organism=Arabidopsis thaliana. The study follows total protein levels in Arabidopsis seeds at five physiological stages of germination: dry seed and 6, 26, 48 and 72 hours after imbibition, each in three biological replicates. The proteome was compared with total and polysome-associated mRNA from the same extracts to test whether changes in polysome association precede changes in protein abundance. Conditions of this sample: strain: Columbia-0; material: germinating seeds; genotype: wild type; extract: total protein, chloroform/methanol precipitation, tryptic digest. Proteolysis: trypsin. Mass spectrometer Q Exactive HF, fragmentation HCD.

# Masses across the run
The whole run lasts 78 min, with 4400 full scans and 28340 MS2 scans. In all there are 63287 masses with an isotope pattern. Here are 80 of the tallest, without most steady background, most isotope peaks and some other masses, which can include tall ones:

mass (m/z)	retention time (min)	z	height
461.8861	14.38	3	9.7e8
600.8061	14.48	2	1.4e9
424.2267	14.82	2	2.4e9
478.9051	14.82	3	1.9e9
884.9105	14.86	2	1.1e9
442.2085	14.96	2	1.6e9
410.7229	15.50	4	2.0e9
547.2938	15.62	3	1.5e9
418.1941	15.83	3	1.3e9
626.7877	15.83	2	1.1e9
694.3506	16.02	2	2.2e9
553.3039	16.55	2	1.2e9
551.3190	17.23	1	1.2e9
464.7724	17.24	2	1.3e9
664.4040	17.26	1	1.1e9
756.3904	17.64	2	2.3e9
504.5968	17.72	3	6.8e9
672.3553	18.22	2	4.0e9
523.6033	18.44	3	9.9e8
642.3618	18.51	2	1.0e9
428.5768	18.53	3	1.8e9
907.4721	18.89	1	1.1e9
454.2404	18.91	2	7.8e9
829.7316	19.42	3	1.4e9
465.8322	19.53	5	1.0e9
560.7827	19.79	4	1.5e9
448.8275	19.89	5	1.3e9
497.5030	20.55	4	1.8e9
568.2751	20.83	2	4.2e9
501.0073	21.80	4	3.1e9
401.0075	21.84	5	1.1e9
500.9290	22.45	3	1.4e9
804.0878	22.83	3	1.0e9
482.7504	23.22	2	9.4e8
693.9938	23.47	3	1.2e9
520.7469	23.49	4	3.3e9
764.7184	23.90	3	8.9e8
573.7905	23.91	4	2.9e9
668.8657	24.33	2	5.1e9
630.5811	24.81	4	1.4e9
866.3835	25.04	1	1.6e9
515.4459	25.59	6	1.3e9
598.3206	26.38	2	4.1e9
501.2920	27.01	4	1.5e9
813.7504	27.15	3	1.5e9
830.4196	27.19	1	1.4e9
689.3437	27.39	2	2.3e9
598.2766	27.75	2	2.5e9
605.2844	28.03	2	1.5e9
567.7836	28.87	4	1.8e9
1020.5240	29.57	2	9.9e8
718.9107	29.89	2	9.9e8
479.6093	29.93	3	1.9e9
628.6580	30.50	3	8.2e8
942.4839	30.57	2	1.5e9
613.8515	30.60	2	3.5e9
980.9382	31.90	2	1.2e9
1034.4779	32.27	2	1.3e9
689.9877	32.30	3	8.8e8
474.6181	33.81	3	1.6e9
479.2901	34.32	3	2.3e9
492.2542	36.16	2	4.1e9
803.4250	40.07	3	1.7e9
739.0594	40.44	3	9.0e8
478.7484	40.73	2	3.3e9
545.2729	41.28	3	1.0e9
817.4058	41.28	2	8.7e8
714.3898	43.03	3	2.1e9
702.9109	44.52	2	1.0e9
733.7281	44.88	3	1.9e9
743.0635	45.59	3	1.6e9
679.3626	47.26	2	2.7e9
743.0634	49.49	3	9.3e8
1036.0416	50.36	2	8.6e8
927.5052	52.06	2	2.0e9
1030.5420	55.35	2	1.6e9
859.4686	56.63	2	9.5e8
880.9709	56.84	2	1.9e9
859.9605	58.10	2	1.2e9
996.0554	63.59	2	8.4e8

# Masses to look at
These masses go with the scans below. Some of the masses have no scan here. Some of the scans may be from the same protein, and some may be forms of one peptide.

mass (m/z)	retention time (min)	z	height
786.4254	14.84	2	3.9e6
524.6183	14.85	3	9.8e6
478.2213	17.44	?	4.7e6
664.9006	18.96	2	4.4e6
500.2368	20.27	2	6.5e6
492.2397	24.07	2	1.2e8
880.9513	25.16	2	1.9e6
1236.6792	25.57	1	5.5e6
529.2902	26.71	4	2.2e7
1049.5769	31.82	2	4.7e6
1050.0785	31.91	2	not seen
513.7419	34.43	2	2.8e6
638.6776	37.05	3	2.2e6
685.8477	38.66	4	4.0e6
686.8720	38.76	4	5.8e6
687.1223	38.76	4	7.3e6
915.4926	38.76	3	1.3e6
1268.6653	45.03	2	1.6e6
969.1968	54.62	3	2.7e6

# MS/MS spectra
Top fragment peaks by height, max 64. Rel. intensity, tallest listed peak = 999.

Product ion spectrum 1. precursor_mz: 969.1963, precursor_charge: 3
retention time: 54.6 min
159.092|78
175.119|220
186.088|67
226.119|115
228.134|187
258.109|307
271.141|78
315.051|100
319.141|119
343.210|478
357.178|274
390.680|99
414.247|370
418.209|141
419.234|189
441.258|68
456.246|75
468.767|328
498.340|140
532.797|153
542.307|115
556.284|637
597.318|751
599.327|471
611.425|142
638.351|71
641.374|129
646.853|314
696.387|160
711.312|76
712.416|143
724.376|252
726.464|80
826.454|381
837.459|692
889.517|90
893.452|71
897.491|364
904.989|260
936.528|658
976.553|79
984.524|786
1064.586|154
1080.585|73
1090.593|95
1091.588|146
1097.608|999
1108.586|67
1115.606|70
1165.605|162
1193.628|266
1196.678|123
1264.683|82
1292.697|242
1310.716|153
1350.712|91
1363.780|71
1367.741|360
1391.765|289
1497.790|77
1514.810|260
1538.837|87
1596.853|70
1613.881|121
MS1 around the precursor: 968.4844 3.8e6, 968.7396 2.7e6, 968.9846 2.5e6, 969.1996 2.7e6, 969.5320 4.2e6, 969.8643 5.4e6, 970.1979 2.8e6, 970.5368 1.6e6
Assigned peaks:
| m/z | ion |
|---|---|
| 175.119 | y1+ +R |
| 343.210 | y3+ +PA |
| 414.247 | y4+ +A |
| 542.307 | y5+ +Q |
| 599.327 | y6+ +G |
| 712.416 | y7+ +L |
| 826.454 | y8+ +N |
| 897.491 | y9+ +A |
| 984.524 | y10+ +S |
| 1097.608 | y11+ +L |
| 1196.678 | y12+ +V |
| 1310.716 | y13+ +N |
| 1367.741 | y14+ +G |
| 1514.810 | y15+ +F |
| 1613.881 | y16+ +V |
| 441.258 | b4+ |
| 556.284 | b5+ +D |
| 724.376 | b7+ +PA |
| 837.459 | b8+ +L |
| 419.234 | b8++ |
| 936.528 | b9+ +V |
| 468.767 | b9++ |
| 1064.586 | b10+ +Q |
| 532.797 | b10++ |
| 1193.628 | b11+ +E |
| 597.318 | b11++ |
| 1292.697 | b12+ +V |
| 646.853 | b12++ |
| 1391.765 | b13+ +V |
| 696.387 | b13++ |
| 1538.837 | b14+ +F |
| 904.989 | b17++ +GNV |
| 1080.585 | y11-NH3+ |
| 1350.712 | y14-NH3+ |
| 1497.790 | y15-NH3+ |
| 1596.853 | y16-NH3+ |
| 1363.780 | a13+ |
| 186.088 | internal AN |
| 228.134 | internal VQ |
| 258.109 | internal QE |
| 271.141 | internal GNV |
| 319.141 | internal FGN |
| 357.178 | internal VQE |
| 418.209 | internal VFGN |
| 456.246 | internal VQEV |
| 638.351 | internal PALVQE |
Possible peptides:
1. RANVDPALVQEVVFGNVLSANLGQAPAR (confidence 99%)
From: Acetyl-CoA acetyltransferase 2 (ACCT2, Q8S4Y1)

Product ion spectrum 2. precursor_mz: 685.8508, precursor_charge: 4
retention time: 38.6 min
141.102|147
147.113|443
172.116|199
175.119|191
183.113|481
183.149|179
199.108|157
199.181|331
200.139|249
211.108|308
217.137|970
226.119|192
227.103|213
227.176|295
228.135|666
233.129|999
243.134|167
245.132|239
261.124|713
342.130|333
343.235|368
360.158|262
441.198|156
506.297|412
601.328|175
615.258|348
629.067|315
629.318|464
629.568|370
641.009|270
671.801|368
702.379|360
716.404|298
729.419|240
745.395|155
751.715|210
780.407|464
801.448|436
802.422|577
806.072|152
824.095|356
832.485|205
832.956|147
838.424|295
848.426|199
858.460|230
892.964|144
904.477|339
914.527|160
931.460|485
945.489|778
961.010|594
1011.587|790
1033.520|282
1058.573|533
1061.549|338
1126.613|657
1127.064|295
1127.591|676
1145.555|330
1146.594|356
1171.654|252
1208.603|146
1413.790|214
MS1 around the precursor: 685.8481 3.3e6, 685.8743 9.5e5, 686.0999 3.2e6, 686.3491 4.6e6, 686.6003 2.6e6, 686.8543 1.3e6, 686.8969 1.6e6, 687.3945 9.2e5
Assigned peaks:
| m/z | ion |
|---|---|
| 147.113 | y1+ +K |
| 343.235 | y3+ +PV |
| 601.328 | y5+ +EE |
| 729.419 | y6+ +K |
| 858.460 | y7+ +E |
| 945.489 | y8+ +S |
| 1058.573 | y9+ +L |
| 1171.654 | y10+ +I |
| 1413.790 | y12+ +EL |
| 961.010 | y16++ |
| 641.009 | y16+++ |
| 1061.549 | y18++ +SN |
| 1127.064 | y19++ +M |
| 751.715 | y19+++ |
| 1208.603 | y20++ +Y |
| 806.072 | y20+++ |
| 838.424 | y21+++ +P |
| 629.067 | y21++++ |
| 228.135 | b2+ +IN |
| 211.108 | b2-NH3+ |
| 200.139 | a2+ |
| 629.318 | y21++++ M+1 |
| 629.568 | y21++++ M+2 |
Possible peptides:
1. INPYMSNPC(cam)HIELILSEKEEPVK (confidence 99%)
From: Large ribosomal subunit protein uL22z (RPL17A, Q93VI3) (or a close relative)

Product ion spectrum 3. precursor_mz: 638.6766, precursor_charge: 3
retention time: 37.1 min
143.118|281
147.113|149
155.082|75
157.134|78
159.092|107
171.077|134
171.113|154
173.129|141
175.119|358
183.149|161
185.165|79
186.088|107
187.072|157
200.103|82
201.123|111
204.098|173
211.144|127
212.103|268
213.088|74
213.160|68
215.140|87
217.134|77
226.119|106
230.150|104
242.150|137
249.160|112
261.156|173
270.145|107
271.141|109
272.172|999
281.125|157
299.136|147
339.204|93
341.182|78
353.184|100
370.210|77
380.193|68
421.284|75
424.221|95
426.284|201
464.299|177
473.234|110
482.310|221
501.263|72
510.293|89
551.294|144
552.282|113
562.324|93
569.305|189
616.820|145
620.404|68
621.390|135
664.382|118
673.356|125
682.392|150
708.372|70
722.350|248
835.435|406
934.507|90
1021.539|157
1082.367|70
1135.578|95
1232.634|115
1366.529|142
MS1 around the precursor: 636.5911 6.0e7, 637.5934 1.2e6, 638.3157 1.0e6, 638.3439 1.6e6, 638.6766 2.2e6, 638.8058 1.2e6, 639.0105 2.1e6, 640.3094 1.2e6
Assigned peaks:
| m/z | ion |
|---|---|
| 147.113 | y1+ +K |
| 261.156 | y2+ +N |
| 562.324 | y5+ +TTV |
| 722.350 | y6+ +C(cam) |
| 835.435 | y7+ +I |
| 934.507 | y8+ +V |
| 1021.539 | y9+ +S |
| 1135.578 | y10+ +N |
| 1232.634 | y11+ +P |
| 616.820 | y11++ |
| 673.356 | y12++ +I |
| 200.103 | b2+ +QA |
| 271.141 | b3+ +A |
| 569.305 | b7+ |
| 682.392 | b8+ +I |
| 424.221 | b5-NH3+ |
| 551.294 | b7-H2O+ |
| 552.282 | b7-NH3+ |
| 664.382 | b8-H2O+ |
| 186.088 | internal GAG |
| 242.150 | internal ALG |
| 281.125 | internal PNS-H2O |
| 299.136 | internal PNS |
| 339.204 | internal AGIP |
Possible peptides:
1. QAALGAGIPNSVIC(cam)TTVNK (confidence 99%)
From: Acetyl-CoA acetyltransferase 2 (ACCT2, Q8S4Y1)

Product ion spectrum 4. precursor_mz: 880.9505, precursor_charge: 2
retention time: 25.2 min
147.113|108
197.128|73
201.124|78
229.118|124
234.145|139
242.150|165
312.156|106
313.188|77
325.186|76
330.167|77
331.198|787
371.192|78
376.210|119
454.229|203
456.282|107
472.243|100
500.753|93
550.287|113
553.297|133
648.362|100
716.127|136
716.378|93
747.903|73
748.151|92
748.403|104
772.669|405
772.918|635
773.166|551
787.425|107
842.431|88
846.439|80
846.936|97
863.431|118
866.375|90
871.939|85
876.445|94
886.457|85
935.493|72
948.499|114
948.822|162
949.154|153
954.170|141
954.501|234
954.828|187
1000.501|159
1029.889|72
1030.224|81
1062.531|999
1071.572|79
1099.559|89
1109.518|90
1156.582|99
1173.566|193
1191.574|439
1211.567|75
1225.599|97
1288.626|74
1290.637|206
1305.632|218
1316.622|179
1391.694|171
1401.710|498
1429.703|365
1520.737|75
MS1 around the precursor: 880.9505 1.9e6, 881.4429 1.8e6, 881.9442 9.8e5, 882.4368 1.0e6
Assigned peaks: none
Possible peptides: no peptide assigned

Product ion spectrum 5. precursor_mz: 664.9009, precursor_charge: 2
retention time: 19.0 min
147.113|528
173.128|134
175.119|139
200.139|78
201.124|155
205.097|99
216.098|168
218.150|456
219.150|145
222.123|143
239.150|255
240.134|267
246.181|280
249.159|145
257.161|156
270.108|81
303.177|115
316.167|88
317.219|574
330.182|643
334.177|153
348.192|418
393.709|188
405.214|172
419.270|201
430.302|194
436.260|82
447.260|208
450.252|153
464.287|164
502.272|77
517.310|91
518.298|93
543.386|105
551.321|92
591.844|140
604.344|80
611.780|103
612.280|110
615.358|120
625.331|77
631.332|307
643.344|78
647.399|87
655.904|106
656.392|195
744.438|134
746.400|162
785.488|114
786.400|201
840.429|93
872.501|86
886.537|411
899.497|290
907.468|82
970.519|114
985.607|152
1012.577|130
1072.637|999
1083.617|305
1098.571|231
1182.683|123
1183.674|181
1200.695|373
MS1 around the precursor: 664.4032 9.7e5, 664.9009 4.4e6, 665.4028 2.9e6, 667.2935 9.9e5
Assigned peaks:
| m/z | ion |
|---|---|
| 147.113 | y1+ +K |
| 246.181 | y2+ +V |
| 317.219 | y3+ +A |
| 430.302 | y4+ +L |
| 543.386 | y5+ +L |
| 785.488 | y7+ +NQ |
| 886.537 | y8+ +T |
| 985.607 | y9+ +V |
| 1072.637 | y10+ +S |
| 1200.695 | y11+ +Q |
| 257.161 | b2+ +KQ |
| 393.709 | b7++ |
| 899.497 | b8+ +L |
| 450.252 | b8++ |
| 1012.577 | b9+ +L |
| 1083.617 | b10+ +A |
| 1182.683 | b11+ +V |
| 591.844 | b11++ |
| 1183.674 | y11-NH3+ |
| 239.150 | b2-H2O+ |
| 240.134 | b2-NH3+ |
| 656.392 | parent-NH3++ |
| 173.128 | internal VT-CO |
| 201.124 | internal VT |
| 216.098 | internal QS |
Possible peptides:
1. KQSVTNQLLAVK (confidence 99%)
From: Cyanate hydratase (CYN, O22683)

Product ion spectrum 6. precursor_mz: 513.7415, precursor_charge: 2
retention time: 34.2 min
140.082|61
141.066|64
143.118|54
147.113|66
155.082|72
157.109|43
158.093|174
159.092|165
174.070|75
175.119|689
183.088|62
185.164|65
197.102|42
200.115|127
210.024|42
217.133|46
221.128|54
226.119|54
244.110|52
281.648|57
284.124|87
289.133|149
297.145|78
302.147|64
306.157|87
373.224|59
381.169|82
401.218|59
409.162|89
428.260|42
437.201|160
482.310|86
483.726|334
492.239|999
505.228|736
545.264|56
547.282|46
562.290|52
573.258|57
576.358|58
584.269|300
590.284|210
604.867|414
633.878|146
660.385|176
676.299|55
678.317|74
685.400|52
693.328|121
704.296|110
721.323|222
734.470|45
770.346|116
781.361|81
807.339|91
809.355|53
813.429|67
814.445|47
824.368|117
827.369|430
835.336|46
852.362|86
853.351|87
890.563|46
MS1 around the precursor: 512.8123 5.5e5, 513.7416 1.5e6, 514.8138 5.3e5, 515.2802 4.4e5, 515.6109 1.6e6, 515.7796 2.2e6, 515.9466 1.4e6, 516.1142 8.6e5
Assigned peaks:
| m/z | ion |
|---|---|
| 175.119 | y1+ +R |
| 306.157 | y2+ +M |
| 437.201 | y3+ +M |
| 584.269 | y4+ +F |
| 770.346 | y5+ +W |
| 827.369 | y6+ +G |
| 200.115 | b1+ +(carb)-R |
| 590.284 | b4+ +GWF |
| 721.323 | b5+ +M |
| 852.362 | b6+ +M |
| 157.109 | y1-H2O+ |
| 158.093 | y1-NH3+ |
| 289.133 | y2-NH3+ |
| 284.124 | y4-NH3++ |
| 573.258 | b4-NH3+ |
| 704.296 | b5-NH3+ |
| 835.336 | b6-NH3+ |
| 562.290 | a4+ |
| 693.328 | a5+ |
| 824.368 | a6+ |
| 505.228 | parent-NH3++ |
| 244.110 | internal GW |
| 159.092 | immonium W |
Possible peptides:
1. (carb)-RGWFMMR (confidence 90%)
From: Vicilin-like seed storage protein At2g28490 (At2g28490, Q9SK09)

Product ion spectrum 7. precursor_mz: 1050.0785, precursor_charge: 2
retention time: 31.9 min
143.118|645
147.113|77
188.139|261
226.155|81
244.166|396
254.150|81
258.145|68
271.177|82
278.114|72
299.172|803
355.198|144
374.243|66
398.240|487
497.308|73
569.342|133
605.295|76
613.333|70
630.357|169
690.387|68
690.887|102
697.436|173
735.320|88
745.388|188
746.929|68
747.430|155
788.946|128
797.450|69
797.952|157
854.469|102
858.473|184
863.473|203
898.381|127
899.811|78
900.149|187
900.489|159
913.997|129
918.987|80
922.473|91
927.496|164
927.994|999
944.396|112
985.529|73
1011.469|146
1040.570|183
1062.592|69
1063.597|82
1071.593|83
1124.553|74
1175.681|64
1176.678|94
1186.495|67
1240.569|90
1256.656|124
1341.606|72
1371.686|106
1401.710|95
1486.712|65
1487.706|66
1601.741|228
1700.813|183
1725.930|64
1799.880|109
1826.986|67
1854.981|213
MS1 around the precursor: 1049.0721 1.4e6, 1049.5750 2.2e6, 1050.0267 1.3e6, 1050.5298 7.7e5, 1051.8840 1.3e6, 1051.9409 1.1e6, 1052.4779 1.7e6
Assigned peaks:
| m/z | ion |
|---|---|
| 147.113 | y1+ +K |
| 244.166 | y2+ +P |
| 605.295 | y5+ +TME |
| 922.473 | y8+ +GFL |
| 569.342 | b5+ |
| 697.436 | b6+ +K |
| 1062.592 | b9+ +PMH |
| 1175.681 | b10+ +I |
| 690.387 | b12++ +GF |
| 746.929 | b13++ +L |
| 797.450 | b14++ +T |
| 927.496 | b16++ +ME |
| 226.155 | y2-H2O+ |
| 355.198 | y3-H2O+ |
| 788.946 | b14-NH3++ |
| 918.987 | b16-NH3++ |
| 1040.570 | parent-NH3++ |
| 690.887 | b12++ M+1 |
| 747.430 | b13++ M+1 |
| 797.952 | b14++ M+1 |
| 927.994 | b16++ M+1 |
| 1063.597 | b9+ M+1 |
| 1176.678 | b10+ M+1 |
Possible peptides:
1. GRIIEKPMHIGFLTMEPK via the M+2 peak (confidence 99%)
From: Vicilin-like seed storage protein At2g28490 (At2g28490, Q9SK09)

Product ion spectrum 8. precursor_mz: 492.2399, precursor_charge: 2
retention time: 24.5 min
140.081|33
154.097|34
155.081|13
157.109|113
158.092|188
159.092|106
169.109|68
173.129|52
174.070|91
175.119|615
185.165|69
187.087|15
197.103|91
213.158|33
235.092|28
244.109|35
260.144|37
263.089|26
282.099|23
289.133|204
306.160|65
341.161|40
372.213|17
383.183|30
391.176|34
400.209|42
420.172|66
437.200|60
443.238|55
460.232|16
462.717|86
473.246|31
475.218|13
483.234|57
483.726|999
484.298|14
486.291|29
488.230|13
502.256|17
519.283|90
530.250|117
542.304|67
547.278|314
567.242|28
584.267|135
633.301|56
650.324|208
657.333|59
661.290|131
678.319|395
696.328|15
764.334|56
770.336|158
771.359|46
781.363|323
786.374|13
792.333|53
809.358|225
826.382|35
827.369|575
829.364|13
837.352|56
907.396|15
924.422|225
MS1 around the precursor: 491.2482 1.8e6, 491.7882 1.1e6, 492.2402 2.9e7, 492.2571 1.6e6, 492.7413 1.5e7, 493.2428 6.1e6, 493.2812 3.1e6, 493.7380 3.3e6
Relative to scan 6, this peptide measures about 43.00 Da lighter. Recurring here: scan 6's y1+, y2+, y3+, y4+ and y6+. Shifted by that mass: that scan's b4+ to 547.278, b5+ to 678.319, b6+ to 809.358.
Assigned peaks:
| m/z | ion |
|---|---|
| 175.119 | y1+ +R |
| 306.160 | y2+ +M |
| 437.200 | y3+ +M |
| 584.267 | y4+ +F |
| 827.369 | y6+ +GW |
| 400.209 | b3+ +RGW |
| 547.278 | b4+ +F |
| 678.319 | b5+ +M |
| 809.358 | b6+ +M |
| 157.109 | y1-H2O+ |
| 158.092 | y1-NH3+ |
| 289.133 | y2-NH3+ |
| 420.172 | y3-NH3+ |
| 567.242 | y4-NH3+ |
| 197.103 | b2-NH3+ |
| 383.183 | b3-NH3+ |
| 530.250 | b4-NH3+ |
| 661.290 | b5-NH3+ |
| 792.333 | b6-NH3+ |
| 372.213 | a3+ |
| 519.283 | a4+ |
| 650.324 | a5+ |
| 781.363 | a6+ |
| 483.234 | parent-H2O++ |
| 483.726 | parent-NH3++ |
| 235.092 | internal MM-CO |
| 244.109 | internal GW |
| 263.089 | internal MM |
| 391.176 | internal GWF |
| 159.092 | immonium W |
Possible peptides:
1. RGWFMMR (confidence 99%)
From: Vicilin-like seed storage protein At2g28490 (At2g28490, Q9SK09)

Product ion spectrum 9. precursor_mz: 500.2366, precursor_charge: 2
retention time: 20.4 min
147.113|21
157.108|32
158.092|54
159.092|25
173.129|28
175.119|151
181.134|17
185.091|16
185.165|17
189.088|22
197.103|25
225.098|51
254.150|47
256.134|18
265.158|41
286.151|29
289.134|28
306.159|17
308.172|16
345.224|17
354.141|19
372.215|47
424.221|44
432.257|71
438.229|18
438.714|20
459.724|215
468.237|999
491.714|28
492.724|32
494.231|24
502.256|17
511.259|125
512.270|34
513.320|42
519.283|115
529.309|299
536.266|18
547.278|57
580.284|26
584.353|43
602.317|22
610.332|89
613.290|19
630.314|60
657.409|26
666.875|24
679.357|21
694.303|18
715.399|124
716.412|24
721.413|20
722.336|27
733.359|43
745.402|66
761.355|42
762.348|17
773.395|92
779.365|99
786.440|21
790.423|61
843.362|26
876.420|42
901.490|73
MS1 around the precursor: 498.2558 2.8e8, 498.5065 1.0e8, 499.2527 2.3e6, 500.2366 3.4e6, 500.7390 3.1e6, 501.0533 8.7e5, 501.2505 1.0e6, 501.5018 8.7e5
Against scan 8, this peptide measures about 15.99 Da heavier. Recurring here: scan 8's b4+, y1+ and y2+. Moved by the same mass: that scan's y6+ to 843.362.
Assigned peaks:
| m/z | ion |
|---|---|
| 175.119 | y1+ +R |
| 306.159 | y2+ +M |
| 843.362 | y6+ |
| 547.278 | b4+ |
| 157.108 | y1-H2O+ |
| 158.092 | y1-NH3+ |
| 289.134 | y2-NH3+ |
| 536.266 | y4-CH4SO+ |
| 779.365 | y6-CH4SO+ |
| 197.103 | b2-NH3+ |
| 630.314 | b5-CH4SO+ |
| 761.355 | b6-CH4SO+ |
| 372.215 | a3+ |
| 519.283 | a4+ |
| 468.237 | parent-CH4SO++ |
| 159.092 | immonium W |
Possible peptides:
1. RGWFM(ox)MR (confidence 90%)
From: Vicilin-like seed storage protein At2g28490 (At2g28490, Q9SK09)

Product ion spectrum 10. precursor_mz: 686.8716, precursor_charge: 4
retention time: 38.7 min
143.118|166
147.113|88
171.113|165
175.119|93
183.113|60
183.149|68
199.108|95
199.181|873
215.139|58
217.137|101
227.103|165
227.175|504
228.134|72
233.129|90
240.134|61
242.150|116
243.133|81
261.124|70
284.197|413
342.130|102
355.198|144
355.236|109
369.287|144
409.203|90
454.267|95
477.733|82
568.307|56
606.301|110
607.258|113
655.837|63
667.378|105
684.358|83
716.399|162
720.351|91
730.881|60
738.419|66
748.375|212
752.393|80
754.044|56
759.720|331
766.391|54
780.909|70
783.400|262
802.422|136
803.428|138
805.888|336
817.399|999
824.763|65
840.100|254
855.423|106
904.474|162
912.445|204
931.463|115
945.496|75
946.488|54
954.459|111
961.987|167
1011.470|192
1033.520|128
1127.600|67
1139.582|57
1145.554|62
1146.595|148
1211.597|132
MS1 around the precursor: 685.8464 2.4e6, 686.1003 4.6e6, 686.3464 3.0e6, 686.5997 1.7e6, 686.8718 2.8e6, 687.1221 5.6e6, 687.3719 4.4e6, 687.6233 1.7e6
Assigned peaks:
| m/z | ion |
|---|---|
| 175.119 | y1+ +R |
| 607.258 | y6+ |
| 720.351 | y7+ +L |
| 817.399 | y8+ +P |
| 409.203 | y8++ |
| 954.459 | y9+ +H |
| 477.733 | y9++ |
| 1211.597 | y12+ +SLG |
| 606.301 | y12++ |
| 655.837 | y13++ +V |
| 748.375 | y16++ +GGA |
| 805.888 | y17++ +N(deam) |
| 855.423 | y18++ +V |
| 912.445 | y19++ +N |
| 961.987 | y20++ +V |
| 684.358 | y21+++ +K |
| 759.720 | y23+++ +PE |
| 783.400 | y24+++ +A |
| 840.100 | y26+++ +GI |
| 227.175 | b2+ +LL |
| 284.197 | b3+ +G |
| 199.181 | a2+ |
| 143.118 | internal LG-CO |
| 171.113 | internal LG |
| 199.108 | internal PE-CO |
| 227.103 | internal PE |
| 228.134 | internal GAV |
| 242.150 | internal GIA |
| 355.198 | internal PEK |
| 355.236 | internal LGIA |
| 454.267 | internal PEKV |
| 568.307 | internal PEKVN |
| 667.378 | internal PEKVNV |
Possible peptides:
1. LLGIAPEKVNVN(deam)GGAVSLGHPLGC(cam)SGAR (confidence 98%)
From: Acetyl-CoA acetyltransferase 2 (ACCT2, Q8S4Y1)

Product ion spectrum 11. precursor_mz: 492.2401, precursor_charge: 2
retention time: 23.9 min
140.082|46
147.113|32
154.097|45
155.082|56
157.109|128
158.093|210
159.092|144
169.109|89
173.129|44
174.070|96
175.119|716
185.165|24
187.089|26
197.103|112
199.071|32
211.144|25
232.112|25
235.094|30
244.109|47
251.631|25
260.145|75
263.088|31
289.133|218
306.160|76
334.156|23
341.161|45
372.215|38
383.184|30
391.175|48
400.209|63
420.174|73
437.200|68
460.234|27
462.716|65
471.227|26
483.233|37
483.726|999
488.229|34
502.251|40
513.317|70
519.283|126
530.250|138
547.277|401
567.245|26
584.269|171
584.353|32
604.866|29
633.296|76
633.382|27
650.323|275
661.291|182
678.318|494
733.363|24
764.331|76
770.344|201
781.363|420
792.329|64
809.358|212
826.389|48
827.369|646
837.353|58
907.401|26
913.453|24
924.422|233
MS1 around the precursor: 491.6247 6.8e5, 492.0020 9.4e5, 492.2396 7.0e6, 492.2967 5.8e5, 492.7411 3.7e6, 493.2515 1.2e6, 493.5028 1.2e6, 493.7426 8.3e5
Same precursor as scan 8. Shared peaks include that scan's b4+, b5+, b6+, y1+, y2+, y3+, y4+ and y6+.
Assigned peaks:
| m/z | ion |
|---|---|
| 175.119 | y1+ +R |
| 306.160 | y2+ +M |
| 437.200 | y3+ +M |
| 584.269 | y4+ +F |
| 770.344 | y5+ +W |
| 827.369 | y6+ +G |
| 400.209 | b3+ +RGW |
| 547.277 | b4+ +F |
| 678.318 | b5+ +M |
| 809.358 | b6+ +M |
| 157.109 | y1-H2O+ |
| 158.093 | y1-NH3+ |
| 289.133 | y2-NH3+ |
| 420.174 | y3-NH3+ |
| 567.245 | y4-NH3+ |
| 197.103 | b2-NH3+ |
| 383.184 | b3-NH3+ |
| 530.250 | b4-NH3+ |
| 661.291 | b5-NH3+ |
| 792.329 | b6-NH3+ |
| 372.215 | a3+ |
| 519.283 | a4+ |
| 650.323 | a5+ |
| 781.363 | a6+ |
| 483.233 | parent-H2O++ |
| 483.726 | parent-NH3++ |
| 235.094 | internal MM-CO |
| 244.109 | internal GW |
| 263.088 | internal MM |
| 334.156 | internal WF |
| 391.175 | internal GWF |
| 159.092 | immonium W |
Possible peptides:
1. RGWFMMR (confidence 99%)
From: Vicilin-like seed storage protein At2g28490 (At2g28490, Q9SK09)

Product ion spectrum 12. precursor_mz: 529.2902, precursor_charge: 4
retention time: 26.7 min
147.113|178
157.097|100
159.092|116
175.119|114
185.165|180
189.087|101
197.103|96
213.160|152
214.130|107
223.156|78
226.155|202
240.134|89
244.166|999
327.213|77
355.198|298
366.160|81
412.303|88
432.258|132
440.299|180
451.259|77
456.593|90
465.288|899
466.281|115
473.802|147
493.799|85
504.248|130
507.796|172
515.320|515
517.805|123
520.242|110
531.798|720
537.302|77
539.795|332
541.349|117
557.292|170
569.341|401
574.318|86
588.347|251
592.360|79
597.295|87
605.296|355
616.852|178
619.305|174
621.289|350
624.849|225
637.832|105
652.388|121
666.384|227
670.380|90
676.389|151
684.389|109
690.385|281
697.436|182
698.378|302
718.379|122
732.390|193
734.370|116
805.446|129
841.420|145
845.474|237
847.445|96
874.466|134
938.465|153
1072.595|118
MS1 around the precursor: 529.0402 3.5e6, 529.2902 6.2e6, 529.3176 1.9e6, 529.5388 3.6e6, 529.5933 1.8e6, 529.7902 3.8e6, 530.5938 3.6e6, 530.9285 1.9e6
Assigned peaks:
| m/z | ion |
|---|---|
| 147.113 | y1+ +K |
| 244.166 | y2+ +P |
| 520.242 | y4+ +M(ox)E |
| 621.289 | y5+ +T |
| 734.370 | y6+ +L |
| 938.465 | y8+ +GF |
| 214.130 | b2+ +GR |
| 327.213 | b3+ +I |
| 440.299 | b4+ +I |
| 569.341 | b5+ +E |
| 697.436 | b6+ +K |
| 531.798 | b9++ +PMH |
| 616.852 | b11++ +IG |
| 690.385 | b12++ +F |
| 226.155 | y2-H2O+ |
| 355.198 | y3-H2O+ |
| 557.292 | y5-CH4SO+ |
| 670.380 | y6-CH4SO+ |
| 874.466 | y8-CH4SO+ |
| 197.103 | b2-NH3+ |
| 412.303 | a4+ |
| 541.349 | a5+ |
| 366.160 | internal PMH |
Possible peptides:
1. GRIIEKPMHIGFLTM(ox)EPK via the M+1 peak (confidence 50%)
2. GRIIEKPM(ox)HIGFLTMEPK via the M+1 peak (confidence 50%)
The peaks do not settle the modification site.
From: Vicilin-like seed storage protein At2g28490 (At2g28490, Q9SK09)

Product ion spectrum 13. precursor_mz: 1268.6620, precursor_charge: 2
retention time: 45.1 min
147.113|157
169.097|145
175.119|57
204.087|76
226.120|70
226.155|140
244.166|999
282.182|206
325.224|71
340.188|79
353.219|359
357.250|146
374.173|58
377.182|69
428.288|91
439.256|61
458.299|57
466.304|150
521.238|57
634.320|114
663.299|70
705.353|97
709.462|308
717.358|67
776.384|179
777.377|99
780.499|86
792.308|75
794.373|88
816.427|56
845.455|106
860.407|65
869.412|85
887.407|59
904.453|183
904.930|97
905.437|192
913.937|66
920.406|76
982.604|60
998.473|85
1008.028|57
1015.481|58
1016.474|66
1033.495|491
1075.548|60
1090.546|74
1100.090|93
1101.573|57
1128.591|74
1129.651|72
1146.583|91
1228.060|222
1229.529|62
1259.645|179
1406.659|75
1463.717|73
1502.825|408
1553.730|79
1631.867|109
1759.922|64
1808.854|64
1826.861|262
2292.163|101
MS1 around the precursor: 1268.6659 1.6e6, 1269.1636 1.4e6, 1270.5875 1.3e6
Assigned peaks:
| m/z | ion |
|---|---|
| 147.113 | y1+ +K |
| 244.166 | y2+ +P |
| 357.250 | y3+ +I |
| 428.288 | y4+ +A |
| 709.462 | y7+ +PAL |
| 780.499 | y8+ +A |
| 1502.825 | y14+ |
| 1631.867 | y15+ +E |
| 1759.922 | y16+ +Q |
| 634.320 | b6+ |
| 705.353 | b7+ +A |
| 904.453 | b9+ +AQ |
| 1033.495 | b10+ +E |
| 1406.659 | b13+ +PEF |
| 1553.730 | b14+ +F |
| 1826.861 | b17+ +TTA |
| 913.937 | b17++ |
| 2292.163 | b22+ |
| 1146.583 | b22++ |
| 226.155 | y2-H2O+ |
| 282.182 | b3-NH3+ |
| 1015.481 | b10-H2O+ |
| 1016.474 | b10-NH3+ |
| 869.412 | b16-H2O++ |
| 1808.854 | b17-H2O+ |
| 904.930 | b17-H2O++ |
| 1259.645 | parent-NH3++ |
| 169.097 | internal AP |
| 353.219 | internal APAL |
| 374.173 | internal PEF |
| 466.304 | internal PALAI |
| 521.238 | internal PEFF |
| 905.437 | b17-H2O++ M+1 |
Possible peptides:
1. IKGYGDAAQEPEFFTTAPALAIPK via the M+1 peak (confidence 99%)
From: Acetyl-CoA acetyltransferase 2 (ACCT2, Q8S4Y1)

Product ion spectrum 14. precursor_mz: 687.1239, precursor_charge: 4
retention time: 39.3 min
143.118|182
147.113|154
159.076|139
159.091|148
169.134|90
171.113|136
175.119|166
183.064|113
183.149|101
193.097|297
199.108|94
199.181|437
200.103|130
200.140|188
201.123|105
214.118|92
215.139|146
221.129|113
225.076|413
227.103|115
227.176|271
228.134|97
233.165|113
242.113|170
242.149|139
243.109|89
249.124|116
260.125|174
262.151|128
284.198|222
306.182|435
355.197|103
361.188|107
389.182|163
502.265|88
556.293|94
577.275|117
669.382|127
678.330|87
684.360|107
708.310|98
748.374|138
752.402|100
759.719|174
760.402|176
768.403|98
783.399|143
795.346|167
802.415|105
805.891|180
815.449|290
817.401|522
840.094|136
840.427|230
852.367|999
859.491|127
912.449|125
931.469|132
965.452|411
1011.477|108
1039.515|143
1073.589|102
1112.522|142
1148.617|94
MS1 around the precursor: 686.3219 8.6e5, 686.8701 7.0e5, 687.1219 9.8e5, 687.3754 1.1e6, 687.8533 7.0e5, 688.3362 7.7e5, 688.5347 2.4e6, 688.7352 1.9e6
Assigned peaks:
| m/z | ion |
|---|---|
| 175.119 | y1+ +R |
| 817.401 | y8+ |
| 1011.477 | y10+ +GH |
| 748.374 | y16++ |
| 805.891 | y17++ +N(deam) |
| 912.449 | y19++ +NV |
| 684.360 | y21+++ +KV |
| 759.719 | y23+++ +PE |
| 783.399 | y24+++ +A |
| 840.094 | y26+++ +GI |
| 227.176 | b2+ +LL |
| 284.198 | b3+ +G |
| 199.181 | a2+ |
| 228.134 | internal GAV |
| 242.149 | internal GIA |
| 355.197 | internal PEK |
| 840.427 | y26+++ M+1 |
Possible peptides:
1. LLGIAPEKVNVN(deam)GGAVSLGHPLGC(cam)SGAR via the M+1 peak (confidence 80%)
From: Acetyl-CoA acetyltransferase 2 (ACCT2, Q8S4Y1), if the peptide is right

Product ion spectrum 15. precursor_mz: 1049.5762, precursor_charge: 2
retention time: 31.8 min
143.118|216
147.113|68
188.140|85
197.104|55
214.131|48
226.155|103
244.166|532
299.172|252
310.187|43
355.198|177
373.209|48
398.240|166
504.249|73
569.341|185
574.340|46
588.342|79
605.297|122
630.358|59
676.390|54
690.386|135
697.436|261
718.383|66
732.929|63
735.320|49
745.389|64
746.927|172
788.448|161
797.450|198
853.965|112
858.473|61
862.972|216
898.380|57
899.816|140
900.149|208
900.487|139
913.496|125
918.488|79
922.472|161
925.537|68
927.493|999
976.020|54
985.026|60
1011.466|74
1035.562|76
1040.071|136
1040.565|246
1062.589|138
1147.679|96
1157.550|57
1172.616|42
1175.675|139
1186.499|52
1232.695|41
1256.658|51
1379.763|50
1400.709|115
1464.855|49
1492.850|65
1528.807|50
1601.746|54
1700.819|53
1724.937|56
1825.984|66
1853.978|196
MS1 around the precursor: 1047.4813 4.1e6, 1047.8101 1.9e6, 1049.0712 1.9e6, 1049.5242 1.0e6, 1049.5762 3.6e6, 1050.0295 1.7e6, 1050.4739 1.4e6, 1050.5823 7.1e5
Assigned peaks:
| m/z | ion |
|---|---|
| 147.113 | y1+ +K |
| 244.166 | y2+ +P |
| 373.209 | y3+ +E |
| 504.249 | y4+ +M |
| 605.297 | y5+ +T |
| 718.383 | y6+ +L |
| 922.472 | y8+ +GF |
| 1035.562 | y9+ +I |
| 1172.616 | y10+ +H |
| 1400.709 | y12+ +PM |
| 1528.807 | y13+ +K |
| 214.131 | b2+ +GR |
| 569.341 | b5+ +IIE |
| 697.436 | b6+ +K |
| 925.537 | b8+ +PM |
| 1062.589 | b9+ +H |
| 1175.675 | b10+ +I |
| 588.342 | b10++ |
| 1232.695 | b11+ +G |
| 1379.763 | b12+ +F |
| 690.386 | b12++ |
| 1492.850 | b13+ +L |
| 746.927 | b13++ |
| 797.450 | b14++ +T |
| 1724.937 | b15+ +M |
| 862.972 | b15++ |
| 1853.978 | b16+ +E |
| 927.493 | b16++ |
| 976.020 | b17++ +P |
| 226.155 | y2-H2O+ |
| 355.198 | y3-H2O+ |
| 197.104 | b2-NH3+ |
| 310.187 | b3-NH3+ |
| 788.448 | b14-H2O++ |
| 853.965 | b15-H2O++ |
| 918.488 | b16-H2O++ |
| 1147.679 | a10+ |
| 1464.855 | a13+ |
| 1825.984 | a16+ |
| 1040.071 | parent-H2O++ |
| 1040.565 | parent-NH3++ |
Possible peptides:
1. GRIIEKPMHIGFLTMEPK via the M+1 peak (confidence 99%)
From: Vicilin-like seed storage protein At2g28490 (At2g28490, Q9SK09)

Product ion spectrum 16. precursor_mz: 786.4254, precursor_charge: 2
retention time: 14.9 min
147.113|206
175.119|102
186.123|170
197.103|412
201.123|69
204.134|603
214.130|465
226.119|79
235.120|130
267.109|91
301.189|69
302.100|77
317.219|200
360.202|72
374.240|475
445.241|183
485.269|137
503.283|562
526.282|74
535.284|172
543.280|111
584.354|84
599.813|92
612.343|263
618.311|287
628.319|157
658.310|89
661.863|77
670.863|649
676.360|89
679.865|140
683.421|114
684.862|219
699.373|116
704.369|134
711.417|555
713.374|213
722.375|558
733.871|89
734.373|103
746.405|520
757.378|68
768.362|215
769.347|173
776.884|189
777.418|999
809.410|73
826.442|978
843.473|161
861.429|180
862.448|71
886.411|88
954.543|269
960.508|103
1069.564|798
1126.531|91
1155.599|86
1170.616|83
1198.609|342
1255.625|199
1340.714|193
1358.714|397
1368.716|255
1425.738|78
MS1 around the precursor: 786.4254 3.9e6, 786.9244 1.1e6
Assigned peaks:
| m/z | ion |
|---|---|
| 147.113 | y1+ +K |
| 204.134 | y2+ +G |
| 317.219 | y3+ +L |
| 374.240 | y4+ +G |
| 503.283 | y5+ +E |
| 618.311 | y6+ +D |
| 746.405 | y7+ +K |
| 861.429 | y8+ +D |
| 960.508 | y9+ +V |
| 1358.714 | y13+ |
| 679.865 | y13++ |
| 214.130 | b2+ +GR |
| 612.343 | b6+ |
| 711.417 | b7+ +V |
| 826.442 | b8+ +D |
| 954.543 | b9+ +K |
| 1069.564 | b10+ +D |
| 535.284 | b10++ |
| 1198.609 | b11+ +E |
| 599.813 | b11++ |
| 1255.625 | b12+ +G |
| 628.319 | b12++ |
| 1368.716 | b13+ +L |
| 684.862 | b13++ |
| 1425.738 | b14+ +G |
| 713.374 | b14++ |
| 186.123 | y2-H2O+ |
| 485.269 | y5-H2O+ |
| 1340.714 | y13-H2O+ |
| 670.863 | y13-H2O++ |
| 197.103 | b2-NH3+ |
| 809.410 | b8-NH3+ |
| 526.282 | b10-H2O++ |
| 704.369 | b14-H2O++ |
| 584.354 | a6+ |
| 683.421 | a7+ |
| 1170.616 | a11+ |
| 777.418 | parent-H2O++ |
| 302.100 | internal DEG |
Possible peptides:
1. GRPSTIVDKDEGLGK (confidence 99%)
From: Acetyl-CoA acetyltransferase 2 (ACCT2, Q8S4Y1)

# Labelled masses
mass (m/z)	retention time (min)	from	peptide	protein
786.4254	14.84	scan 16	GRPSTIVDKDEGLGK	ACCT2
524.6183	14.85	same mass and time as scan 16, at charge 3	GRPSTIVDKDEGLGK	ACCT2
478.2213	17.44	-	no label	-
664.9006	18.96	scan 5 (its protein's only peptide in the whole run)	KQSVTNQLLAVK	CYN (rests on one peptide)
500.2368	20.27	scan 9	RGWFM(ox)MR	At2g28490
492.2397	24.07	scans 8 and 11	RGWFMMR	At2g28490
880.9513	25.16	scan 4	no label	-
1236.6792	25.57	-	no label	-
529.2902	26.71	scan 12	GRIIEKPMHIGFLTM(ox)EPK via the M+1 peak (site uncertain)	At2g28490
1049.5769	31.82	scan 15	GRIIEKPMHIGFLTMEPK via the M+1 peak	At2g28490
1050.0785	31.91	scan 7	GRIIEKPMHIGFLTMEPK via the M+2 peak	At2g28490
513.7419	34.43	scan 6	(carb)-RGWFMMR	At2g28490
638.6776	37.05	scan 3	QAALGAGIPNSVIC(cam)TTVNK	ACCT2
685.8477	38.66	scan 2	INPYMSNPC(cam)HIELILSEKEEPVK	RPL17A (or a close relative)
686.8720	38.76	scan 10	LLGIAPEKVNVN(deam)GGAVSLGHPLGC(cam)SGAR	ACCT2
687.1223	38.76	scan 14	LLGIAPEKVNVN(deam)GGAVSLGHPLGC(cam)SGAR via the M+1 peak (uncertain)	ACCT2, if the peptide is right
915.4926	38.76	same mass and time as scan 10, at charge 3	LLGIAPEKVNVN(deam)GGAVSLGHPLGC(cam)SGAR	ACCT2
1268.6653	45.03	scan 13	IKGYGDAAQEPEFFTTAPALAIPK via the M+1 peak	ACCT2
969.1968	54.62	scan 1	RANVDPALVQEVVFGNVLSANLGQAPAR	ACCT2

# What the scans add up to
- Scans 1, 3, 10, 13 and 16: 5 peptides of Acetyl-CoA acetyltransferase 2 (ACCT2, Q8S4Y1). These scans cover residues 49-95, 218-232, 286-309 and 340-367 of its 403 residues. Scan 14 may belong here too.
- Scans 6, 7, 8, 9, 11, 12 and 15: 2 peptides of Vicilin-like seed storage protein At2g28490 (At2g28490, Q9SK09). These scans cover residues 83-89 and 110-127 of its 511 residues.